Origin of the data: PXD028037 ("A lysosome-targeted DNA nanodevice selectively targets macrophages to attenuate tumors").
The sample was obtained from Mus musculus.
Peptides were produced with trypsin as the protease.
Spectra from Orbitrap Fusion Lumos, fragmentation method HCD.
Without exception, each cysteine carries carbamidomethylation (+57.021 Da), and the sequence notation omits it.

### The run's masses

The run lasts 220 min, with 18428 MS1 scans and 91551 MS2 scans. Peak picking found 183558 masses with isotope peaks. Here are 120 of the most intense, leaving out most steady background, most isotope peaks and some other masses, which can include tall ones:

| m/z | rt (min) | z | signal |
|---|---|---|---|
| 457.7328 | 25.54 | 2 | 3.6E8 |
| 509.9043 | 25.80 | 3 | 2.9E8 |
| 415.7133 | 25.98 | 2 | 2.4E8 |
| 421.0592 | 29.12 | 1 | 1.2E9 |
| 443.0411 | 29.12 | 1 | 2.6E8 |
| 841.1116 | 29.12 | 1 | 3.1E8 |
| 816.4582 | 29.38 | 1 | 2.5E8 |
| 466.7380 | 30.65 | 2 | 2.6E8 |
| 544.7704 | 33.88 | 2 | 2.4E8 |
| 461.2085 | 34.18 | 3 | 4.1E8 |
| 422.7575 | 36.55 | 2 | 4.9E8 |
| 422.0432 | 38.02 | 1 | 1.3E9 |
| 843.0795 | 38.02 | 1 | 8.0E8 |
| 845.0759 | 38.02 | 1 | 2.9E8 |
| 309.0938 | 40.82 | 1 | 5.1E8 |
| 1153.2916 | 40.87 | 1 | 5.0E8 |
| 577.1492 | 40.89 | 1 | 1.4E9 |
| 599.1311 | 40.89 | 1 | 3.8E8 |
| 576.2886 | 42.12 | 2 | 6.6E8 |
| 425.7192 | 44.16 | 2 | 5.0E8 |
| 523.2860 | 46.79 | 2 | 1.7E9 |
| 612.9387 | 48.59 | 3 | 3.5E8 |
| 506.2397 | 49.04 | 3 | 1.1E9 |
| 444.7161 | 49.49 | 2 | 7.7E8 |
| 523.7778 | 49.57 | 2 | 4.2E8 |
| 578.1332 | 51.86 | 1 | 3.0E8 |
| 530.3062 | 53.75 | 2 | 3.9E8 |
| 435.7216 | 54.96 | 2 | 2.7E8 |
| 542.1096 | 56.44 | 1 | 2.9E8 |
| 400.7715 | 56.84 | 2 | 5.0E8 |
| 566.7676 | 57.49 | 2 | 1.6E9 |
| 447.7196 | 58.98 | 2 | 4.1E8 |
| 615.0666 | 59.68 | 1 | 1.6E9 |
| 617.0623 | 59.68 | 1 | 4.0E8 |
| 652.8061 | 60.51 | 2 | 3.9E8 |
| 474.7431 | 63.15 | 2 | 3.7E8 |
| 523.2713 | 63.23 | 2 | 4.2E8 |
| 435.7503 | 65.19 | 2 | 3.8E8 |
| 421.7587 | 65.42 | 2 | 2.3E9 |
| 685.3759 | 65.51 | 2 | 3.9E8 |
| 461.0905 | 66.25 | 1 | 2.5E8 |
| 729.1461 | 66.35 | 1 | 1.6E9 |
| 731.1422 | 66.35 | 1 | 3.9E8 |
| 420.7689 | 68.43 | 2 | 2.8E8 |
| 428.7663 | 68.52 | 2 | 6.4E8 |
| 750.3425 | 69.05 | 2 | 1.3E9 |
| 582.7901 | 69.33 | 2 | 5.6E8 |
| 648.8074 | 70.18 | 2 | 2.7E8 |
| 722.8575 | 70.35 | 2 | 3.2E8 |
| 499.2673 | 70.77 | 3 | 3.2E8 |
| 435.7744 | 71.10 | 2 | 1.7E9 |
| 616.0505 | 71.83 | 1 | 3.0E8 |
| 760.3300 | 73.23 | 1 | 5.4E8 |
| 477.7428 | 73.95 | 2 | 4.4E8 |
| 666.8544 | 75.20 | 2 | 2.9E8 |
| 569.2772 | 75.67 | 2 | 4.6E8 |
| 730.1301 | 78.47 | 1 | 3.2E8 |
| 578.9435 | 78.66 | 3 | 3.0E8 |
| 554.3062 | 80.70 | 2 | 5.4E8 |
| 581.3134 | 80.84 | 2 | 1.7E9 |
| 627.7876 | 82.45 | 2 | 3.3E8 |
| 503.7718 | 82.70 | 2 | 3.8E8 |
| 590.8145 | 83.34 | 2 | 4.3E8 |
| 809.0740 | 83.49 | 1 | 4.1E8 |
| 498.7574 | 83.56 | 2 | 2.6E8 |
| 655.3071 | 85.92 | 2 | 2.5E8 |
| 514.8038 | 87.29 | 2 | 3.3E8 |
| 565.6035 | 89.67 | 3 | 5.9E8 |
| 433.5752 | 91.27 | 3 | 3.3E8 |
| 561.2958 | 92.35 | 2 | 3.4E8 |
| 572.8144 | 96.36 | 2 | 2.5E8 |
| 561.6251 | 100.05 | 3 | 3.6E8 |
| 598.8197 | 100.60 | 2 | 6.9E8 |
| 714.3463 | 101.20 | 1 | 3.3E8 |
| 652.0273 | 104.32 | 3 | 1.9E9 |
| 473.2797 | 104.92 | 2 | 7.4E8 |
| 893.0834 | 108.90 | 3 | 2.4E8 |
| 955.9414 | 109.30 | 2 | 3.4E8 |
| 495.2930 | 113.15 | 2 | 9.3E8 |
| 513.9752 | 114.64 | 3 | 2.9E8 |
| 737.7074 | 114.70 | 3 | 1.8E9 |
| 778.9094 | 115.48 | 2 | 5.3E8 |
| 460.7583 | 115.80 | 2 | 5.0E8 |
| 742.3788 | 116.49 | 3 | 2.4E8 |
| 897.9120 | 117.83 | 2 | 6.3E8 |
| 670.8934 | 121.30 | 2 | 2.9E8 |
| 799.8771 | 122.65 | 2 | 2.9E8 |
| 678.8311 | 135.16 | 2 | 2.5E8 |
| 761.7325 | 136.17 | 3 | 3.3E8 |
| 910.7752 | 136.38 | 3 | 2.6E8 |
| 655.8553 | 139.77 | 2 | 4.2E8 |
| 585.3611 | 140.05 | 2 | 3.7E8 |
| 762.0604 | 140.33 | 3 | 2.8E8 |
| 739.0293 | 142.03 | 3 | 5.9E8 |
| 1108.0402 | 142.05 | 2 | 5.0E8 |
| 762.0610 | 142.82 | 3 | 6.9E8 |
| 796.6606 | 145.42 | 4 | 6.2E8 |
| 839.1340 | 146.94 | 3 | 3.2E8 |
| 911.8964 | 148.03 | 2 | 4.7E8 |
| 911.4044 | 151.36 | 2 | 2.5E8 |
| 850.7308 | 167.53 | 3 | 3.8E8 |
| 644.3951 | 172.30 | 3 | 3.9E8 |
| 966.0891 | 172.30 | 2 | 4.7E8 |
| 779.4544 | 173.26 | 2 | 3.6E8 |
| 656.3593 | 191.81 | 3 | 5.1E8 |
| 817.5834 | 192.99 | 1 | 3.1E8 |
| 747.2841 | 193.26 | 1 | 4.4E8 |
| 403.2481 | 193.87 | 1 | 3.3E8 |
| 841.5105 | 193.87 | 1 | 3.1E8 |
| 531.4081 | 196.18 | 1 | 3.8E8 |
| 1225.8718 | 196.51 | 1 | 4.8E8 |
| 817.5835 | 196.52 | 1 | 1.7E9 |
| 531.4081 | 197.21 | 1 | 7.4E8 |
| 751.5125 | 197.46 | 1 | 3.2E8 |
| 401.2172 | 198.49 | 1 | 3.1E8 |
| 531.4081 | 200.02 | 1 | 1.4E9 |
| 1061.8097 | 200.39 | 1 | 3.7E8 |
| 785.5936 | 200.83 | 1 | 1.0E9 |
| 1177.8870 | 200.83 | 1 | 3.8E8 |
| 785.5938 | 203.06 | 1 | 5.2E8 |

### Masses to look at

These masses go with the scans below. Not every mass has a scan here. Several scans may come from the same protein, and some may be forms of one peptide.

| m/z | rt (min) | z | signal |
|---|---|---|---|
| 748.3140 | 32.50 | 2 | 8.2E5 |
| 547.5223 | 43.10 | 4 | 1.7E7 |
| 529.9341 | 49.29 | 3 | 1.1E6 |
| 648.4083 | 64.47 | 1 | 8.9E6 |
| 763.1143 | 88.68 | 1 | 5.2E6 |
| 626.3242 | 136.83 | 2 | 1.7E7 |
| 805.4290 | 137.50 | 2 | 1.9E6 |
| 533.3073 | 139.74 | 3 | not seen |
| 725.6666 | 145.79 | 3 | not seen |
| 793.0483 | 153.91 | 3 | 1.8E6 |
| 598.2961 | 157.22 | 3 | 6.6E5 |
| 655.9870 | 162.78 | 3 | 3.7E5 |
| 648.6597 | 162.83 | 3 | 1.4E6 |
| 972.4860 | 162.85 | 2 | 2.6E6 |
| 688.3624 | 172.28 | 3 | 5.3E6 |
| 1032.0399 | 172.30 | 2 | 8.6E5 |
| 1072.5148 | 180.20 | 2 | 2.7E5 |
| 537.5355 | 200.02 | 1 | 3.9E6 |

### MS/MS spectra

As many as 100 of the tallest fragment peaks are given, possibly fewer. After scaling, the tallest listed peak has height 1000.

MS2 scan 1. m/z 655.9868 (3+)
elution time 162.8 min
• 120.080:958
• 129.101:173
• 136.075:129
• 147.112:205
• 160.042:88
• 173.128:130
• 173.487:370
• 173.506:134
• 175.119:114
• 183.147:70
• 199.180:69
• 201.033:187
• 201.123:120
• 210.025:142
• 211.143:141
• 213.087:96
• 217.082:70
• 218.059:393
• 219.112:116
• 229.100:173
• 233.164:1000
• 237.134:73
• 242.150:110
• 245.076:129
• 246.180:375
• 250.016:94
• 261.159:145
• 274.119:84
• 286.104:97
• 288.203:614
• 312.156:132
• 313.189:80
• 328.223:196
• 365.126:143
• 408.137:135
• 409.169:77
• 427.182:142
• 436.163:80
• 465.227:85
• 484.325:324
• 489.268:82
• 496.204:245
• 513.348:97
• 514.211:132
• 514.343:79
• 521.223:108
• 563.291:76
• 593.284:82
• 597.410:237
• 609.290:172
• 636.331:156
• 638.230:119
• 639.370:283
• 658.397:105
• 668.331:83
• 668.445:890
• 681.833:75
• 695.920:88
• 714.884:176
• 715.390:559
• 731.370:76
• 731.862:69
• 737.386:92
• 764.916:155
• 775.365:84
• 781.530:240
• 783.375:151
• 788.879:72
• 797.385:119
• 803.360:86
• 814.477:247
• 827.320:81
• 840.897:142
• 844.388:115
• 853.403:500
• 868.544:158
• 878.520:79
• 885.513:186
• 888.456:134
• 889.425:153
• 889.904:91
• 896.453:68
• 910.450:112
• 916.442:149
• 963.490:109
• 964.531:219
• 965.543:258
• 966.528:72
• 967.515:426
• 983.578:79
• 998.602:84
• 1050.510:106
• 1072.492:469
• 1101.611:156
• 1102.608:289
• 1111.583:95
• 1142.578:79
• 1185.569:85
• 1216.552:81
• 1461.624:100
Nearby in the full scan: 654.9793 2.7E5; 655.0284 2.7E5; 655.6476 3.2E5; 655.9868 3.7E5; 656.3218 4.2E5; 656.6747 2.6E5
Putative peptide: FIEDYLLPDTTFGADVK plus a sodium ion in place of a proton (+21.982 Da), site not determined
Estimated confidence: probable
Annotation:
ion	m/z
a2	233.164
imm. F	120.080
y15^2	853.403
y10	1072.492
y2	246.180
y1	147.112
y1-18	129.101
y6	636.331
b2	261.159
internal EDY	408.137
imm. Y	136.075
y15-18^2	844.388
internal IEDY	521.223
y7	737.386
y11	1185.569
y11^2	593.284
y5	489.268
y13^2	731.370
y14^2	788.879

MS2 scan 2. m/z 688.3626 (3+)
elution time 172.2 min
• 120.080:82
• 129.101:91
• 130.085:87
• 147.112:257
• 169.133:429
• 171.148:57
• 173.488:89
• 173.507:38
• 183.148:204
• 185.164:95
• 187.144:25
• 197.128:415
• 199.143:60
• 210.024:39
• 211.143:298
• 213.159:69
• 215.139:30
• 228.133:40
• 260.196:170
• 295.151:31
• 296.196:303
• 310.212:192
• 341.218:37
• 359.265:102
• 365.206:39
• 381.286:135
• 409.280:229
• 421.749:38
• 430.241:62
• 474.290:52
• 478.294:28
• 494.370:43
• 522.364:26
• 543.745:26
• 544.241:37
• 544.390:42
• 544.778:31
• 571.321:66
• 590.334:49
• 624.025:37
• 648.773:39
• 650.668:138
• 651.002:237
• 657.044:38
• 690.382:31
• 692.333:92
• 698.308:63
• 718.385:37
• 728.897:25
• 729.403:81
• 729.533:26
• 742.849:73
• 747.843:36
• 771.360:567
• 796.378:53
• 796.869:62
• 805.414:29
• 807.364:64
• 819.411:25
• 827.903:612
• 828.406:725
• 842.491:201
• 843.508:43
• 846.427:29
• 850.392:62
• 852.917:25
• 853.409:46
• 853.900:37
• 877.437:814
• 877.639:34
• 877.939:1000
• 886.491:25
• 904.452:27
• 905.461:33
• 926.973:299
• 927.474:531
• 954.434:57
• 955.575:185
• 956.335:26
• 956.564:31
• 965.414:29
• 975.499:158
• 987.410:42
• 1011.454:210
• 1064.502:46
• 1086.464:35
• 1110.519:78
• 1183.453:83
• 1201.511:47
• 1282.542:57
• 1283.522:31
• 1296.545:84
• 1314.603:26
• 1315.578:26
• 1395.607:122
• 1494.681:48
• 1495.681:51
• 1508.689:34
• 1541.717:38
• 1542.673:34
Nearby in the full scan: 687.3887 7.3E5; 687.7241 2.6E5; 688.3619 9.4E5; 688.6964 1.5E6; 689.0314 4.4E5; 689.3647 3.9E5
Putative peptide: LPVVIGGLLDVDCSEDVIK plus a sodium ion in place of a proton (+21.982 Da), site not determined
Estimated confidence: probable
Annotation:
ion	m/z
y16^2 iso1	877.939
y16^2	877.437
y15^2 iso1	828.406
y15^2	827.903
y14^2	771.360
y17^2 iso1	927.474
internal PVV	296.196
y17^2	926.973
b2	211.143
y1	147.112
y18^3 iso1	651.002
b4	409.280
a2	183.148
b3	310.212
y2	260.196
y18^2	975.499
y18^3	650.668
a4	381.286
y3	359.265
y1-18	129.101
y1-17	130.085
y13^2	742.849
y7	850.392
y4	474.290
y10	1201.511
a5	494.370
y8	987.410
internal IGG	228.133
y14	1541.717
internal IGGL	341.218
y9	1086.464
b5	522.364
y11	1314.603
y9^2	543.745

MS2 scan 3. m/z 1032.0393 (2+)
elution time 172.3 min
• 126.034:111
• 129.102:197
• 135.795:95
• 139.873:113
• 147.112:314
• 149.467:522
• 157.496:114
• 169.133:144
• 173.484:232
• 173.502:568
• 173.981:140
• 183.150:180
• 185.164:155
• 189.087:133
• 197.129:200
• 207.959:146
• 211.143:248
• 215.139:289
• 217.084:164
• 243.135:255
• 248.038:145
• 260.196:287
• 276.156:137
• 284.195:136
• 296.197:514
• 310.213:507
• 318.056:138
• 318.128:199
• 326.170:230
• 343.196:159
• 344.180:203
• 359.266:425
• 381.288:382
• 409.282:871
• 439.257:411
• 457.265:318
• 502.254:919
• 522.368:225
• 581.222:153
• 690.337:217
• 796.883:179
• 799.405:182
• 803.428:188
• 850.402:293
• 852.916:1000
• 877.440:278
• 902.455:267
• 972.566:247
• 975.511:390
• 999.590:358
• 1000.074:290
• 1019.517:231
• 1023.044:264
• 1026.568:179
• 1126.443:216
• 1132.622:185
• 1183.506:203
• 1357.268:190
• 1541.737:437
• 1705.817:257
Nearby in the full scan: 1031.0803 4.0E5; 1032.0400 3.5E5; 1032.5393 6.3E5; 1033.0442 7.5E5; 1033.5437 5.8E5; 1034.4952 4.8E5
Same neutral mass as scan 2, in a different charge state and at about the same time. A modification may sit on another residue here, which would move the fragments between the two sites. The peaks in common include scan 2's b5, y1, y2, y3, y7, y14, y16^2 and y18^2.
Putative peptide: LPVVIGGLLDVDCSEDVIK and a sodium ion in place of a proton (+21.982 Da), position not fixed by the fragments
Estimated confidence: probable
Annotation:
ion	m/z
b4	409.282
internal PVV	296.197
b3	310.213
y14	1541.737
y3	359.266
y18^2	975.511
a4	381.288
b10	999.590
y4-17	457.265
y1	147.112
y7	850.402
y2	260.196
y16^2	877.440
prec-18^2	1023.044
b2	211.143
b5	522.368
y10-18	1183.506
y1-18	129.102
a2	183.150

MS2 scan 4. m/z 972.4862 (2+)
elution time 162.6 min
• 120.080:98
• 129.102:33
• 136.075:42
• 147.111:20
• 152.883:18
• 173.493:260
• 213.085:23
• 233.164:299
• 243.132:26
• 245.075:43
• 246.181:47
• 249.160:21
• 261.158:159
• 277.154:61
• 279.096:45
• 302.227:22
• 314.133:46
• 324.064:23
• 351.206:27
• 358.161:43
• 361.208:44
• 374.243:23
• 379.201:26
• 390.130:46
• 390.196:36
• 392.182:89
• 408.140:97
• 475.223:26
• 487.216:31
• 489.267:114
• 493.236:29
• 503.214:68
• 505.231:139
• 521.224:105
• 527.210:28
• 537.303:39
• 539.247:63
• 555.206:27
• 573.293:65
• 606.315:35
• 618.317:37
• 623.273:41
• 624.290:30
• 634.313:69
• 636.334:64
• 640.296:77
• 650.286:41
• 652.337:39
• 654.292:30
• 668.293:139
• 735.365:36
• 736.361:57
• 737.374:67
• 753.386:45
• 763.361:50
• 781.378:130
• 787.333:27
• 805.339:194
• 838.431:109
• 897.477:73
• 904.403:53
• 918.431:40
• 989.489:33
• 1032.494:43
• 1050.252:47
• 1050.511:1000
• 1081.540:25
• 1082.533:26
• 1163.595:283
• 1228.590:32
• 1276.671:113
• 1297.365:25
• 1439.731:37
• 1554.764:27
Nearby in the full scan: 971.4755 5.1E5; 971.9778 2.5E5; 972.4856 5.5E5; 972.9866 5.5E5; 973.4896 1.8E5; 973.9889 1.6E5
Compared with scan 1, this peptide measures about 21.98 Da lighter. The peaks in common include that scan's b2, y1, y2, y5 and y6. Shifted by that mass: scan 1's y10 to 1050.511, y11 to 1163.595.
Putative peptide: FIEDYLLPDTTFGADVK
Estimated confidence: confident
Annotation:
ion	m/z
y10	1050.511
a2	233.164
y11	1163.595
b2	261.158
b4	505.231
b5	668.293
b6	781.378
y5	489.267
y12	1276.671
y8	838.431
internal IEDY	521.224
imm. F	120.080
internal EDY	408.140
internal DYL	392.182
a5	640.296
y11-18^2	573.293
y6	636.334
internal YL	277.154
b6-18	763.361
y2	246.181
internal PDT	314.133
internal EDY-18	390.130
a6	753.386
internal DY	279.096
y3	361.208
y10-18	1032.494
internal ED	245.075
internal IED	358.161
imm. Y	136.075
b5-18	650.286
y6-18	618.317
y13	1439.731
y1-18	129.102
b4-18	487.216
y14	1554.764
internal IE	243.132
internal PD	213.085
internal YL-28	249.160
y1	147.111

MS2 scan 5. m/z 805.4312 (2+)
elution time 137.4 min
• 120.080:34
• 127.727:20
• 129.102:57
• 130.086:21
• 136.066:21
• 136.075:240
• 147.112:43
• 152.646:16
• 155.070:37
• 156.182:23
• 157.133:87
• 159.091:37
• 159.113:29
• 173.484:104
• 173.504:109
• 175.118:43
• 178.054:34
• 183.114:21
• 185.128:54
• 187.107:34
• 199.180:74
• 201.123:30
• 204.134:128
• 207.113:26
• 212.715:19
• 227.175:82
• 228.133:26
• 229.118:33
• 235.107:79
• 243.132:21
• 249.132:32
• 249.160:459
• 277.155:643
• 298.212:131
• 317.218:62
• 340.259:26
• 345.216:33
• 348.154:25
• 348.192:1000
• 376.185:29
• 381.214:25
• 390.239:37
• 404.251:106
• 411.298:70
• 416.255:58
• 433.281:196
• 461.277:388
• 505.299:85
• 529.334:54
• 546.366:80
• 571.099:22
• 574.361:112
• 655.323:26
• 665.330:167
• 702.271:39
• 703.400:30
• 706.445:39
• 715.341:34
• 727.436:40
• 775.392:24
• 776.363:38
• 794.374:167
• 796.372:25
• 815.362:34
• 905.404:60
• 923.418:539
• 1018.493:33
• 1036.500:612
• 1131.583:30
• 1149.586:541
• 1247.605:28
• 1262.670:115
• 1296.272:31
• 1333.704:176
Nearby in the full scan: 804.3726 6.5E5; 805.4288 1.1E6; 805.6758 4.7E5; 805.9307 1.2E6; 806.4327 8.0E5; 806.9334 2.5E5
Putative peptide: IYAILIEECTSLGK
Estimated confidence: confident
Annotation:
ion	m/z
b3	348.192
b2	277.155
y9	1036.500
y10	1149.586
y8	923.418
a2	249.160
b4	461.277
imm. Y	136.075
a4	433.281
y12	1333.704
y6	665.330
y7	794.374
internal AIL	298.212
y2	204.134
y11	1262.670
b5	574.361
y4	404.251
internal AI-28	157.133
y5	505.299
internal IL	227.175
a5	546.366
internal YA	235.107
internal IL-28	199.180
internal AILI	411.298
y3	317.218
y8-18	905.404
y1-18	129.102
internal AI	185.128
y1	147.112
y7-18	776.363
y2-17	187.107
y9-18	1018.493
internal SL	201.123
y10-18	1131.583
internal YA-28	207.113
internal ILI	340.259
internal SL-18	183.114
y1-17	130.086
internal IE	243.132

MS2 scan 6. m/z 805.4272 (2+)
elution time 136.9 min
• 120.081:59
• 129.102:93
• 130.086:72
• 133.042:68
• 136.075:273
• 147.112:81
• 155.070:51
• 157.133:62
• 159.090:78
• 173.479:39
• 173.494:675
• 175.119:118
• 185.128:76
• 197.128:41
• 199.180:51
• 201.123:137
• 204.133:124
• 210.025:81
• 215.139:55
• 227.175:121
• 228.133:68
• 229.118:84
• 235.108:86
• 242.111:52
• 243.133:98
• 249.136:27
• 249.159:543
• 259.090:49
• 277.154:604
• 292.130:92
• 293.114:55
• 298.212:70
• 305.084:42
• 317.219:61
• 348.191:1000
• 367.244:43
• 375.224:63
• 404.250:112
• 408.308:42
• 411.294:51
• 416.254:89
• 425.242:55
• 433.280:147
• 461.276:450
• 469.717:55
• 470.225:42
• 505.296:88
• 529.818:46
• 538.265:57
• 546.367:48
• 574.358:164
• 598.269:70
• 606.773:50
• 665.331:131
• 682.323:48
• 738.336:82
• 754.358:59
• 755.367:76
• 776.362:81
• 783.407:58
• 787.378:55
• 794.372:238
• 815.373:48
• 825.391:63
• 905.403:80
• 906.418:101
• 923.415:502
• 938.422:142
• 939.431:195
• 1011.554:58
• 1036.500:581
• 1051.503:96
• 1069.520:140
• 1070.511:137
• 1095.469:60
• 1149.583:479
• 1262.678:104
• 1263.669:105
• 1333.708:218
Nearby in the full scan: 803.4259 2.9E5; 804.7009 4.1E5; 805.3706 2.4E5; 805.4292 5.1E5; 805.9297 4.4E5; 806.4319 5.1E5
The same precursor as scan 5. The peaks in common include that scan's y5, y6, y7, y8, y9, y10, y11 and y12.
Putative peptide: IYAILIEECTSLGK
Estimated confidence: confident
Annotation:
ion	m/z
b3	348.191
b2	277.154
y9	1036.500
a2	249.159
y8	923.415
y10	1149.583
b4	461.276
imm. Y	136.075
y7	794.372
y12	1333.708
b5	574.358
a4	433.280
internal SL	201.123
y6	665.331
y2	204.133
internal IL	227.175
y4	404.250
y11	1262.678
internal IE	243.133
y1-18	129.102
y5	505.296
internal YA	235.108
y7-18	776.362
y1	147.112
y8-18	905.403
internal AI	185.128
y1-17	130.086
internal AIL	298.212
imm. C(cam)	133.042
internal AI-28	157.133
y3	317.219
internal IE-28	215.139
internal IL-28	199.180
internal AILI	411.294
internal EE	259.090
a5	546.367

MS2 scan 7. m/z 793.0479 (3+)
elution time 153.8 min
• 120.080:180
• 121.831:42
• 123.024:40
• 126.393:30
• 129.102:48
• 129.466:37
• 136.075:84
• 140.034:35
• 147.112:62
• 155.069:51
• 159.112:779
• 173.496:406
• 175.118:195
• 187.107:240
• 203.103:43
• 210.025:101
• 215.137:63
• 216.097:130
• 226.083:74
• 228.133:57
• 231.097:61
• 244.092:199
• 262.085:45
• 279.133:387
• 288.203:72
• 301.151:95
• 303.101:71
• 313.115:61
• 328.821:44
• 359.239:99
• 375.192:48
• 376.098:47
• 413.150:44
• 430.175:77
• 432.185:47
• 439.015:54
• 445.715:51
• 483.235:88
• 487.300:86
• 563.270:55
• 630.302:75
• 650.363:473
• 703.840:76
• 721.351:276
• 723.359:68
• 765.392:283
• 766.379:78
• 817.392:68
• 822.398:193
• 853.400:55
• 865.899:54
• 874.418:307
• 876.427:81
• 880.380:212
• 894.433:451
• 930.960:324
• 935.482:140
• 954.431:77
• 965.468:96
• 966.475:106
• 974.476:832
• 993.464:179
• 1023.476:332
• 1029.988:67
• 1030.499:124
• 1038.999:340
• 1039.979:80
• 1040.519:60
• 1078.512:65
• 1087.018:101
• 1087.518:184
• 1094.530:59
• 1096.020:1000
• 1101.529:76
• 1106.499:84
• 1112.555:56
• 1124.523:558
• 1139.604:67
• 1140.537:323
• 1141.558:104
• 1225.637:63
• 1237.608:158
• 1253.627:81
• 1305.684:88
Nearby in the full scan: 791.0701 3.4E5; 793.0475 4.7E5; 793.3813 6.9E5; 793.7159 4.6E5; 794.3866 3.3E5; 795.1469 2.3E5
Putative peptide: no peptide assigned

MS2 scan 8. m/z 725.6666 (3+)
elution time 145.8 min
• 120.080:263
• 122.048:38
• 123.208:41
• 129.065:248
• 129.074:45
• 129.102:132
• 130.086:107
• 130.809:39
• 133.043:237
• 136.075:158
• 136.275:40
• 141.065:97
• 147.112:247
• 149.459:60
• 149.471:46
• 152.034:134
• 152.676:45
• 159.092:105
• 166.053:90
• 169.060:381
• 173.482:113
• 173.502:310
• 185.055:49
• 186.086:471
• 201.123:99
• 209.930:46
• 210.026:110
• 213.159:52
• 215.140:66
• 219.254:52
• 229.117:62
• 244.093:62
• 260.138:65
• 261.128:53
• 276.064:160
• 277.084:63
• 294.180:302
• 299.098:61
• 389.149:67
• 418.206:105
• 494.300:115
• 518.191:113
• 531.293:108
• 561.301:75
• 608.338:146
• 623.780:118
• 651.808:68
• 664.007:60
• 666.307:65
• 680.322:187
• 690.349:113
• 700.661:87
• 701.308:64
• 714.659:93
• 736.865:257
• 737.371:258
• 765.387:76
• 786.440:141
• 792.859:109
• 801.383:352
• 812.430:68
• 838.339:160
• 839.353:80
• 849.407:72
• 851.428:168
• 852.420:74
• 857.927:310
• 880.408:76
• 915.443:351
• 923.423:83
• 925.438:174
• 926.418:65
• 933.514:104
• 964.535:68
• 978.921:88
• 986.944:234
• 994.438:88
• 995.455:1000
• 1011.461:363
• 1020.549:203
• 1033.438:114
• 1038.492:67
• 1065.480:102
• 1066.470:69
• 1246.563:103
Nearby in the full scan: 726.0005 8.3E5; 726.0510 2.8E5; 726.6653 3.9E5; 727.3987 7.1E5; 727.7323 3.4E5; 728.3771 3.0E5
Putative peptide: unidentified

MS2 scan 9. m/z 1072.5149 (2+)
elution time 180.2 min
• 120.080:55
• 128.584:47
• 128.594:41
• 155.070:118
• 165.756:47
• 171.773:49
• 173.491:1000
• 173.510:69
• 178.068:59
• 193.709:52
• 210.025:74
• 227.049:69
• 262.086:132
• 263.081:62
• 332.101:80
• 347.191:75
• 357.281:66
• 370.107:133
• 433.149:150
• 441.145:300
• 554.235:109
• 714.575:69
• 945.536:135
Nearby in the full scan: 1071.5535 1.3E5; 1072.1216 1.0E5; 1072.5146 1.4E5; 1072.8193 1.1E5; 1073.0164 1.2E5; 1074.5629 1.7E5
Putative peptide: TCGNISVDDLAYFLEVAEK
Estimated confidence: possible
Annotation:
ion	m/z
b4	433.149
b2	262.086
y3	347.191
imm. F	120.080

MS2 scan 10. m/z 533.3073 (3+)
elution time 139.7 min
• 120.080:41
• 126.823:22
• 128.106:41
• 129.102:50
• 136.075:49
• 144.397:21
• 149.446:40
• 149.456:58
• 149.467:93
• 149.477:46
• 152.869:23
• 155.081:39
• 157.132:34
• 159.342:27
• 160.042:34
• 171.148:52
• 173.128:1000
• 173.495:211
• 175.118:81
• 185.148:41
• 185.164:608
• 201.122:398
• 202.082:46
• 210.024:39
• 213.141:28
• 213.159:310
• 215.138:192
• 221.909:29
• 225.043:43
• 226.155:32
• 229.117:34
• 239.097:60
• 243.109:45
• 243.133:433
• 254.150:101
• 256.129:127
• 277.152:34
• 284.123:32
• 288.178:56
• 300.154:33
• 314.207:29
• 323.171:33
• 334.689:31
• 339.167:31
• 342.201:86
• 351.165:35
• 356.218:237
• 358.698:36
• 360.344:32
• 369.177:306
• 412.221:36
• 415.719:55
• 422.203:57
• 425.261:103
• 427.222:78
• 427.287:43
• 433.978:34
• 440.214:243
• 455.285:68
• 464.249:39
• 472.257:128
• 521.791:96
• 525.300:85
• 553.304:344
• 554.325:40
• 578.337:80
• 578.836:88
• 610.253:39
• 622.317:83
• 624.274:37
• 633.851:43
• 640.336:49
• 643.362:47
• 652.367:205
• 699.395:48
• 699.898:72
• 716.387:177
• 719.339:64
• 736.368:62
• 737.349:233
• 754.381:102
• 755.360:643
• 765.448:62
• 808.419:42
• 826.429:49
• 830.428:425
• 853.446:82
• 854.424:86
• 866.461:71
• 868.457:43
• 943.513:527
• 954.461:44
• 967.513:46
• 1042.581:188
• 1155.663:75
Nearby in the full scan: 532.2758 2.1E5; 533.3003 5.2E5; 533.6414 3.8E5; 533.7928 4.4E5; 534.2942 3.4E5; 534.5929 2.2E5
Putative peptide: TVLELVINYQHLR
Estimated confidence: confident
Annotation:
ion	m/z
a2	173.128
y7	943.513
y6	830.428
b2	201.122
internal LEL	356.218
y8	1042.581
y5	716.387
y7^2	472.257
y3	425.261
y8^2	521.791
y9^2 iso1	578.836
internal VLE	342.201
y1	175.118
y9^2	578.337
y9	1155.663
y11^2 iso1	699.898
internal VLEL	455.285
y6^2	415.719
imm. Y	136.075
y11^2	699.395
y10-18^2	633.851
y5^2	358.698
b3	314.207

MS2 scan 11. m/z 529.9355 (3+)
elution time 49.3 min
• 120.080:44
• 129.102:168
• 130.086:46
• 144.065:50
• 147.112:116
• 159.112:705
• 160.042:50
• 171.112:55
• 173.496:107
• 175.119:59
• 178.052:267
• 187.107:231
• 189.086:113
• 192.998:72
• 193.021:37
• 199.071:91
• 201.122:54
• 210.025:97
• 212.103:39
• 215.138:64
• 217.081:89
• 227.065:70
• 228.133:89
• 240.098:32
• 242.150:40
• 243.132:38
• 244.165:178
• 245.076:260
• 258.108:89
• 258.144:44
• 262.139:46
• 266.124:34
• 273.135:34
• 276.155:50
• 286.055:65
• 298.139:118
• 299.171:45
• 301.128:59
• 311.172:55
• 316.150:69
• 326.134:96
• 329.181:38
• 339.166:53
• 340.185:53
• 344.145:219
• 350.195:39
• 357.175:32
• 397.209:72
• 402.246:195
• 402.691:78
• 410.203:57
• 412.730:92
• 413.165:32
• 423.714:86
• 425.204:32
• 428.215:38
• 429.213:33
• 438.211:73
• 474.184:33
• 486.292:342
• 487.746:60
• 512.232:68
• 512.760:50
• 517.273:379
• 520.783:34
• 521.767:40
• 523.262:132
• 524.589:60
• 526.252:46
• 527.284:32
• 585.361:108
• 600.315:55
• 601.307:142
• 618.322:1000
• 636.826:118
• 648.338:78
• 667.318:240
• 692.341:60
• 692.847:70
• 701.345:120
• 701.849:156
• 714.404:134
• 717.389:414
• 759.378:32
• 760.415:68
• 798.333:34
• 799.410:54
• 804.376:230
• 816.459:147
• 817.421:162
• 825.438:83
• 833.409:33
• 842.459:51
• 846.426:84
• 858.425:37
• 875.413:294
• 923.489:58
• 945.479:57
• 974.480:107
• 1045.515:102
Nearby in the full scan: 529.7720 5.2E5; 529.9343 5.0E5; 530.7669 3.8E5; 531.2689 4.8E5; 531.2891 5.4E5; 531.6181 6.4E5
Putative peptide: SVEAGVAVAHGTYGNR
Estimated confidence: confident
Annotation:
ion	m/z
a2	159.112
y8	875.413
y6	667.318
b2	187.107
y7	804.376
y14^2 iso1	701.849
y12^2	601.307
y10^2	523.262
y14^2	701.345
y13^2	636.826
b3-18	298.139
y9	974.480
y10	1045.515
internal AGV	228.133
internal EAG	258.108
y7^2	402.691
y8^2	438.211
y14-18^2 iso1	692.847
b3	316.150
y9^2	487.746
y14-18^2	692.341
y1	175.119
internal AGVA	299.171
internal AVA	242.150
internal AHG	266.124
internal EAG-18	240.098
internal VEAG	357.175
Likely interfering peptide: DTQEVPLEK (2+), giving y1 147.112, b2 217.081, y2 276.155, b4 474.184, y4 486.292, y5 585.361, y6 714.404, y7 842.459

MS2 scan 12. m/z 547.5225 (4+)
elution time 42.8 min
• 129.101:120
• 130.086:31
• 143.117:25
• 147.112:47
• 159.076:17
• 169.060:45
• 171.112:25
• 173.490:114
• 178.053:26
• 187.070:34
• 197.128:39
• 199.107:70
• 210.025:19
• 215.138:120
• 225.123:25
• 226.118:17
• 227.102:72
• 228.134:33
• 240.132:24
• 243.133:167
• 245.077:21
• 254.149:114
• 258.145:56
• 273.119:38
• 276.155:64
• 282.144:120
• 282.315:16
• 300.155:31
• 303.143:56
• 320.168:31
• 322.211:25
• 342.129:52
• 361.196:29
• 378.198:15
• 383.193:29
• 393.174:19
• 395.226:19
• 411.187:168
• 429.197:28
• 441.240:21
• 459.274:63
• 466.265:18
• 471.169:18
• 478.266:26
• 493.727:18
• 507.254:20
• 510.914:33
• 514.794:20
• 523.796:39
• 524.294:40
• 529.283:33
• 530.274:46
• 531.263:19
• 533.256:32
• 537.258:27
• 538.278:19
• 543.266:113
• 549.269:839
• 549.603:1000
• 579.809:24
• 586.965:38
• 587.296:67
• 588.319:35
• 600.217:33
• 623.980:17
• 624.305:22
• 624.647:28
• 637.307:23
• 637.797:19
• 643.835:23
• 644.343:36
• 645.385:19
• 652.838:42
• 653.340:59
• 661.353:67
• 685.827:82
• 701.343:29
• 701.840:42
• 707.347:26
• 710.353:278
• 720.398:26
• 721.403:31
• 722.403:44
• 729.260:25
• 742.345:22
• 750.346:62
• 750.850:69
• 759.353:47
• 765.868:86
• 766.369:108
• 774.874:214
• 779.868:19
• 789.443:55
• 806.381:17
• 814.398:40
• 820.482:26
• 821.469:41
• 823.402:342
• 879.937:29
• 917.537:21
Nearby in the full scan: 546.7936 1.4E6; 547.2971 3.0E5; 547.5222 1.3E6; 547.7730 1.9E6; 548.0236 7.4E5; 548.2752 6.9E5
Putative peptide: no reliable match

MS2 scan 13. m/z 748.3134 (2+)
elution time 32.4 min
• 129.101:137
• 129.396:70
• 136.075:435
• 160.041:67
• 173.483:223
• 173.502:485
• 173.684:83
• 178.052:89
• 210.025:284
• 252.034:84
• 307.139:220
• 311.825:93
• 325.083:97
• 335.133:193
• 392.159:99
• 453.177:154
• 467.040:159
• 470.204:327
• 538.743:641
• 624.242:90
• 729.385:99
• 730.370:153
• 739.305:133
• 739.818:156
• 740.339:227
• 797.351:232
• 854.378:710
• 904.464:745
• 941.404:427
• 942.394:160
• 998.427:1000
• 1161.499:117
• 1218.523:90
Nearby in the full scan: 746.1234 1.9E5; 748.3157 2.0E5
Putative peptide: YGGGYGSGGGSGGYGSR
Estimated confidence: probable
Annotation:
ion	m/z
y12	998.427
y10	854.378
imm. Y	136.075
y11	941.404
y9	797.351
y8	740.339
a4	307.139
b4	335.133
prec-18^2	739.305
y13	1161.499
y14	1218.523
b7-18	624.242

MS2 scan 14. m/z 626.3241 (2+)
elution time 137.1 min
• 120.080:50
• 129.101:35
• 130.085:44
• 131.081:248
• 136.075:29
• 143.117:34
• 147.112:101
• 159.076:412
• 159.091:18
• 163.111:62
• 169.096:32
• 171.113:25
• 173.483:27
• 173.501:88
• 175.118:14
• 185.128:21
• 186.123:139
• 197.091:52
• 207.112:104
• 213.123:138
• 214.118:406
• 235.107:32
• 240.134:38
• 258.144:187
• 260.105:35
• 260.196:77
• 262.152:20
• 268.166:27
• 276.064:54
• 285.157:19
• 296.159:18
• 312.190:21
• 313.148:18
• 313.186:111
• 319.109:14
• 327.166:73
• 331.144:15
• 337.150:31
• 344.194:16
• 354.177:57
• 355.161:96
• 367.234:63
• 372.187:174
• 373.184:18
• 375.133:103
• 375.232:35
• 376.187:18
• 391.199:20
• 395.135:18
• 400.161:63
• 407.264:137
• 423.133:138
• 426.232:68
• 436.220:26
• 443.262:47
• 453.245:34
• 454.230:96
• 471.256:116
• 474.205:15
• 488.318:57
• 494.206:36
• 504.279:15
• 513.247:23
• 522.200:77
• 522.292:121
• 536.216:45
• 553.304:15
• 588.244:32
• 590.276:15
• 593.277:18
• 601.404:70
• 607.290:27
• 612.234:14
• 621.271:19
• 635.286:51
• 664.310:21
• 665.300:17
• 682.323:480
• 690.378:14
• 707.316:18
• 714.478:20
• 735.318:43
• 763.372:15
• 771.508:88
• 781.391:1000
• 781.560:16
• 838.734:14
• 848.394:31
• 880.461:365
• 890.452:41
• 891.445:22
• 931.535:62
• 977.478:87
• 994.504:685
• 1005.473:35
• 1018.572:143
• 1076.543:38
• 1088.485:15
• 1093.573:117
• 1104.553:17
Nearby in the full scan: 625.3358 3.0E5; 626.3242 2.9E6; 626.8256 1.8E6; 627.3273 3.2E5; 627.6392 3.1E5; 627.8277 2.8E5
Putative peptide: SAVNVVCDFLK
Estimated confidence: confident
Annotation:
ion	m/z
y6	781.391
y8	994.504
y5	682.323
b2	159.076
internal VN	214.118
y7	880.461
a2	131.081
b3	258.144
b4	372.187
internal VN-28	186.123
internal CDF	423.133
y3	407.264
y4	522.292
y9	1093.573
b5	471.256
internal VNV	313.186
internal VCD	375.133
y1	147.112
b4-17	355.161
b5-17	454.230
y8-17	977.478
internal VCDF	522.200
y2	260.196
b4-18	354.177
internal CD	276.064
imm. F	120.080
a5	443.262
internal CDFL	536.216
y1-17	130.085
b3-18	240.134
y9-17	1076.543
y1-18	129.101
internal VC	260.105
b5-18	453.245
internal AV-28	143.117
internal AV	171.113
y5-18	664.310
y6^2	391.199
internal AVN	285.157
internal DFL	376.187
y5-17	665.300
a4	344.194
y4-18	504.279
y6-18	763.372
internal VVCD	474.205
b6-17	553.304

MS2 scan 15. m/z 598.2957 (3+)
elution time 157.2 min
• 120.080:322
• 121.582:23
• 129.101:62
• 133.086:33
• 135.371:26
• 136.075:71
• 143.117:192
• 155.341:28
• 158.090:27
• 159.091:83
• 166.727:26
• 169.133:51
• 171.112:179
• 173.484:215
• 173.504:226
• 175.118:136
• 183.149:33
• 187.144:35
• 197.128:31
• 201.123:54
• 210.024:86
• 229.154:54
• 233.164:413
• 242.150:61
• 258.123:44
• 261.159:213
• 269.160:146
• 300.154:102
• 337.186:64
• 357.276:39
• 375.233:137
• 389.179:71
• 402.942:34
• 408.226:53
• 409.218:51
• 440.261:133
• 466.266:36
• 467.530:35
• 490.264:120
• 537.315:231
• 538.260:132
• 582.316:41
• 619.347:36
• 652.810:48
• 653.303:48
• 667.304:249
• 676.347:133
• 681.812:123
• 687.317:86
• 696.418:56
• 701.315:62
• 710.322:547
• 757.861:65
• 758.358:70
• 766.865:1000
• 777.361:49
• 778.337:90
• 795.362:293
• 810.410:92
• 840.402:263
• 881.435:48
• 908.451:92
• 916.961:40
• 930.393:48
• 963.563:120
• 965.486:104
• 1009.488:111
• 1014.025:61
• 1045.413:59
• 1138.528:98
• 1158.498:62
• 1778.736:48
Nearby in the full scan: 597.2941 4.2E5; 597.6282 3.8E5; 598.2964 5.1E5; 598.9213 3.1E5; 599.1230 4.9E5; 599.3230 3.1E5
Putative peptide: LFIGGLSFETTDDSLR with a sodium ion in place of a proton (+21.982 Da); the site is not settled
Estimated confidence: probable
Annotation:
ion	m/z
y14^2	766.865
y13^2	710.322
a2	233.164
imm. F	120.080
y15^2	840.402
b2	261.159
internal IG-28	143.117
internal IG	171.112
y3	375.233
y1	175.118
y12^2	681.812
y4	490.264
y14-17^2	758.358
y14-18^2	757.861
y13-18^2	701.315
internal LS	201.123
y11^2	653.303
y1-17	158.090

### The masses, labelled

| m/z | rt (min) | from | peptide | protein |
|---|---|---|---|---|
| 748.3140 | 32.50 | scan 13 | YGGGYGSGGGSGGYGSR | Hnrnpa3 |
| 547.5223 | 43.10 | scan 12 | unlabelled | - |
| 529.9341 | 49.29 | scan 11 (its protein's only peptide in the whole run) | SVEAGVAVAHGTYGNR | Dtd2 (rests on one peptide) |
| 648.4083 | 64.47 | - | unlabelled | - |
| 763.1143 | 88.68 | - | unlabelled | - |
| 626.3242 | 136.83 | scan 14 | SAVNVVCDFLK | Oas1a |
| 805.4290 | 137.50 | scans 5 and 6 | IYAILIEECTSLGK | Oas1a |
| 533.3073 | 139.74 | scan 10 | TVLELVINYQHLR | Oas1a |
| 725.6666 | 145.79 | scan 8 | unlabelled | - |
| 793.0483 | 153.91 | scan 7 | unlabelled | - |
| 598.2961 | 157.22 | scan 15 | LFIGGLSFETTDDSLR with a sodium ion in place of a proton (+21.982 Da); the site is not settled | Hnrnpa3 |
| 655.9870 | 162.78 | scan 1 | FIEDYLLPDTTFGADVK with a sodium ion in place of a proton (+21.982 Da) (unlocalised) | Oas1a |
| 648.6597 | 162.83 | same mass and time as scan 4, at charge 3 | FIEDYLLPDTTFGADVK | Oas1a |
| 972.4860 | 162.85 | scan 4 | FIEDYLLPDTTFGADVK | Oas1a |
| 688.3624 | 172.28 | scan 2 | LPVVIGGLLDVDCSEDVIK with a sodium ion in place of a proton (+21.982 Da) (unlocalised) | Cltc |
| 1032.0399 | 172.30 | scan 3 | LPVVIGGLLDVDCSEDVIK + a sodium ion in place of a proton (+21.982 Da) (site open) | Cltc |
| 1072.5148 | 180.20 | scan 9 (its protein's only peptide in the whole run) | TCGNISVDDLAYFLEVAEK (uncertain) | Samd9l, if the peptide is right (rests on one peptide) |
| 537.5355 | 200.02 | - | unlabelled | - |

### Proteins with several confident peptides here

- Scans 1, 4, 5, 6, 10 and 14: 4 peptides of 2'-5'-oligoadenylate synthase 1A (Oas1a, P11928). These scans cover residues 16-43, 170-183 and 259-271 of its 367 residues.
- Scans 13 and 15: 2 peptides of Heterogeneous nuclear ribonucleoprotein A3 (Hnrnpa3, Q8BG05). These scans cover residues 37-52 and 361-377 of its 379 residues.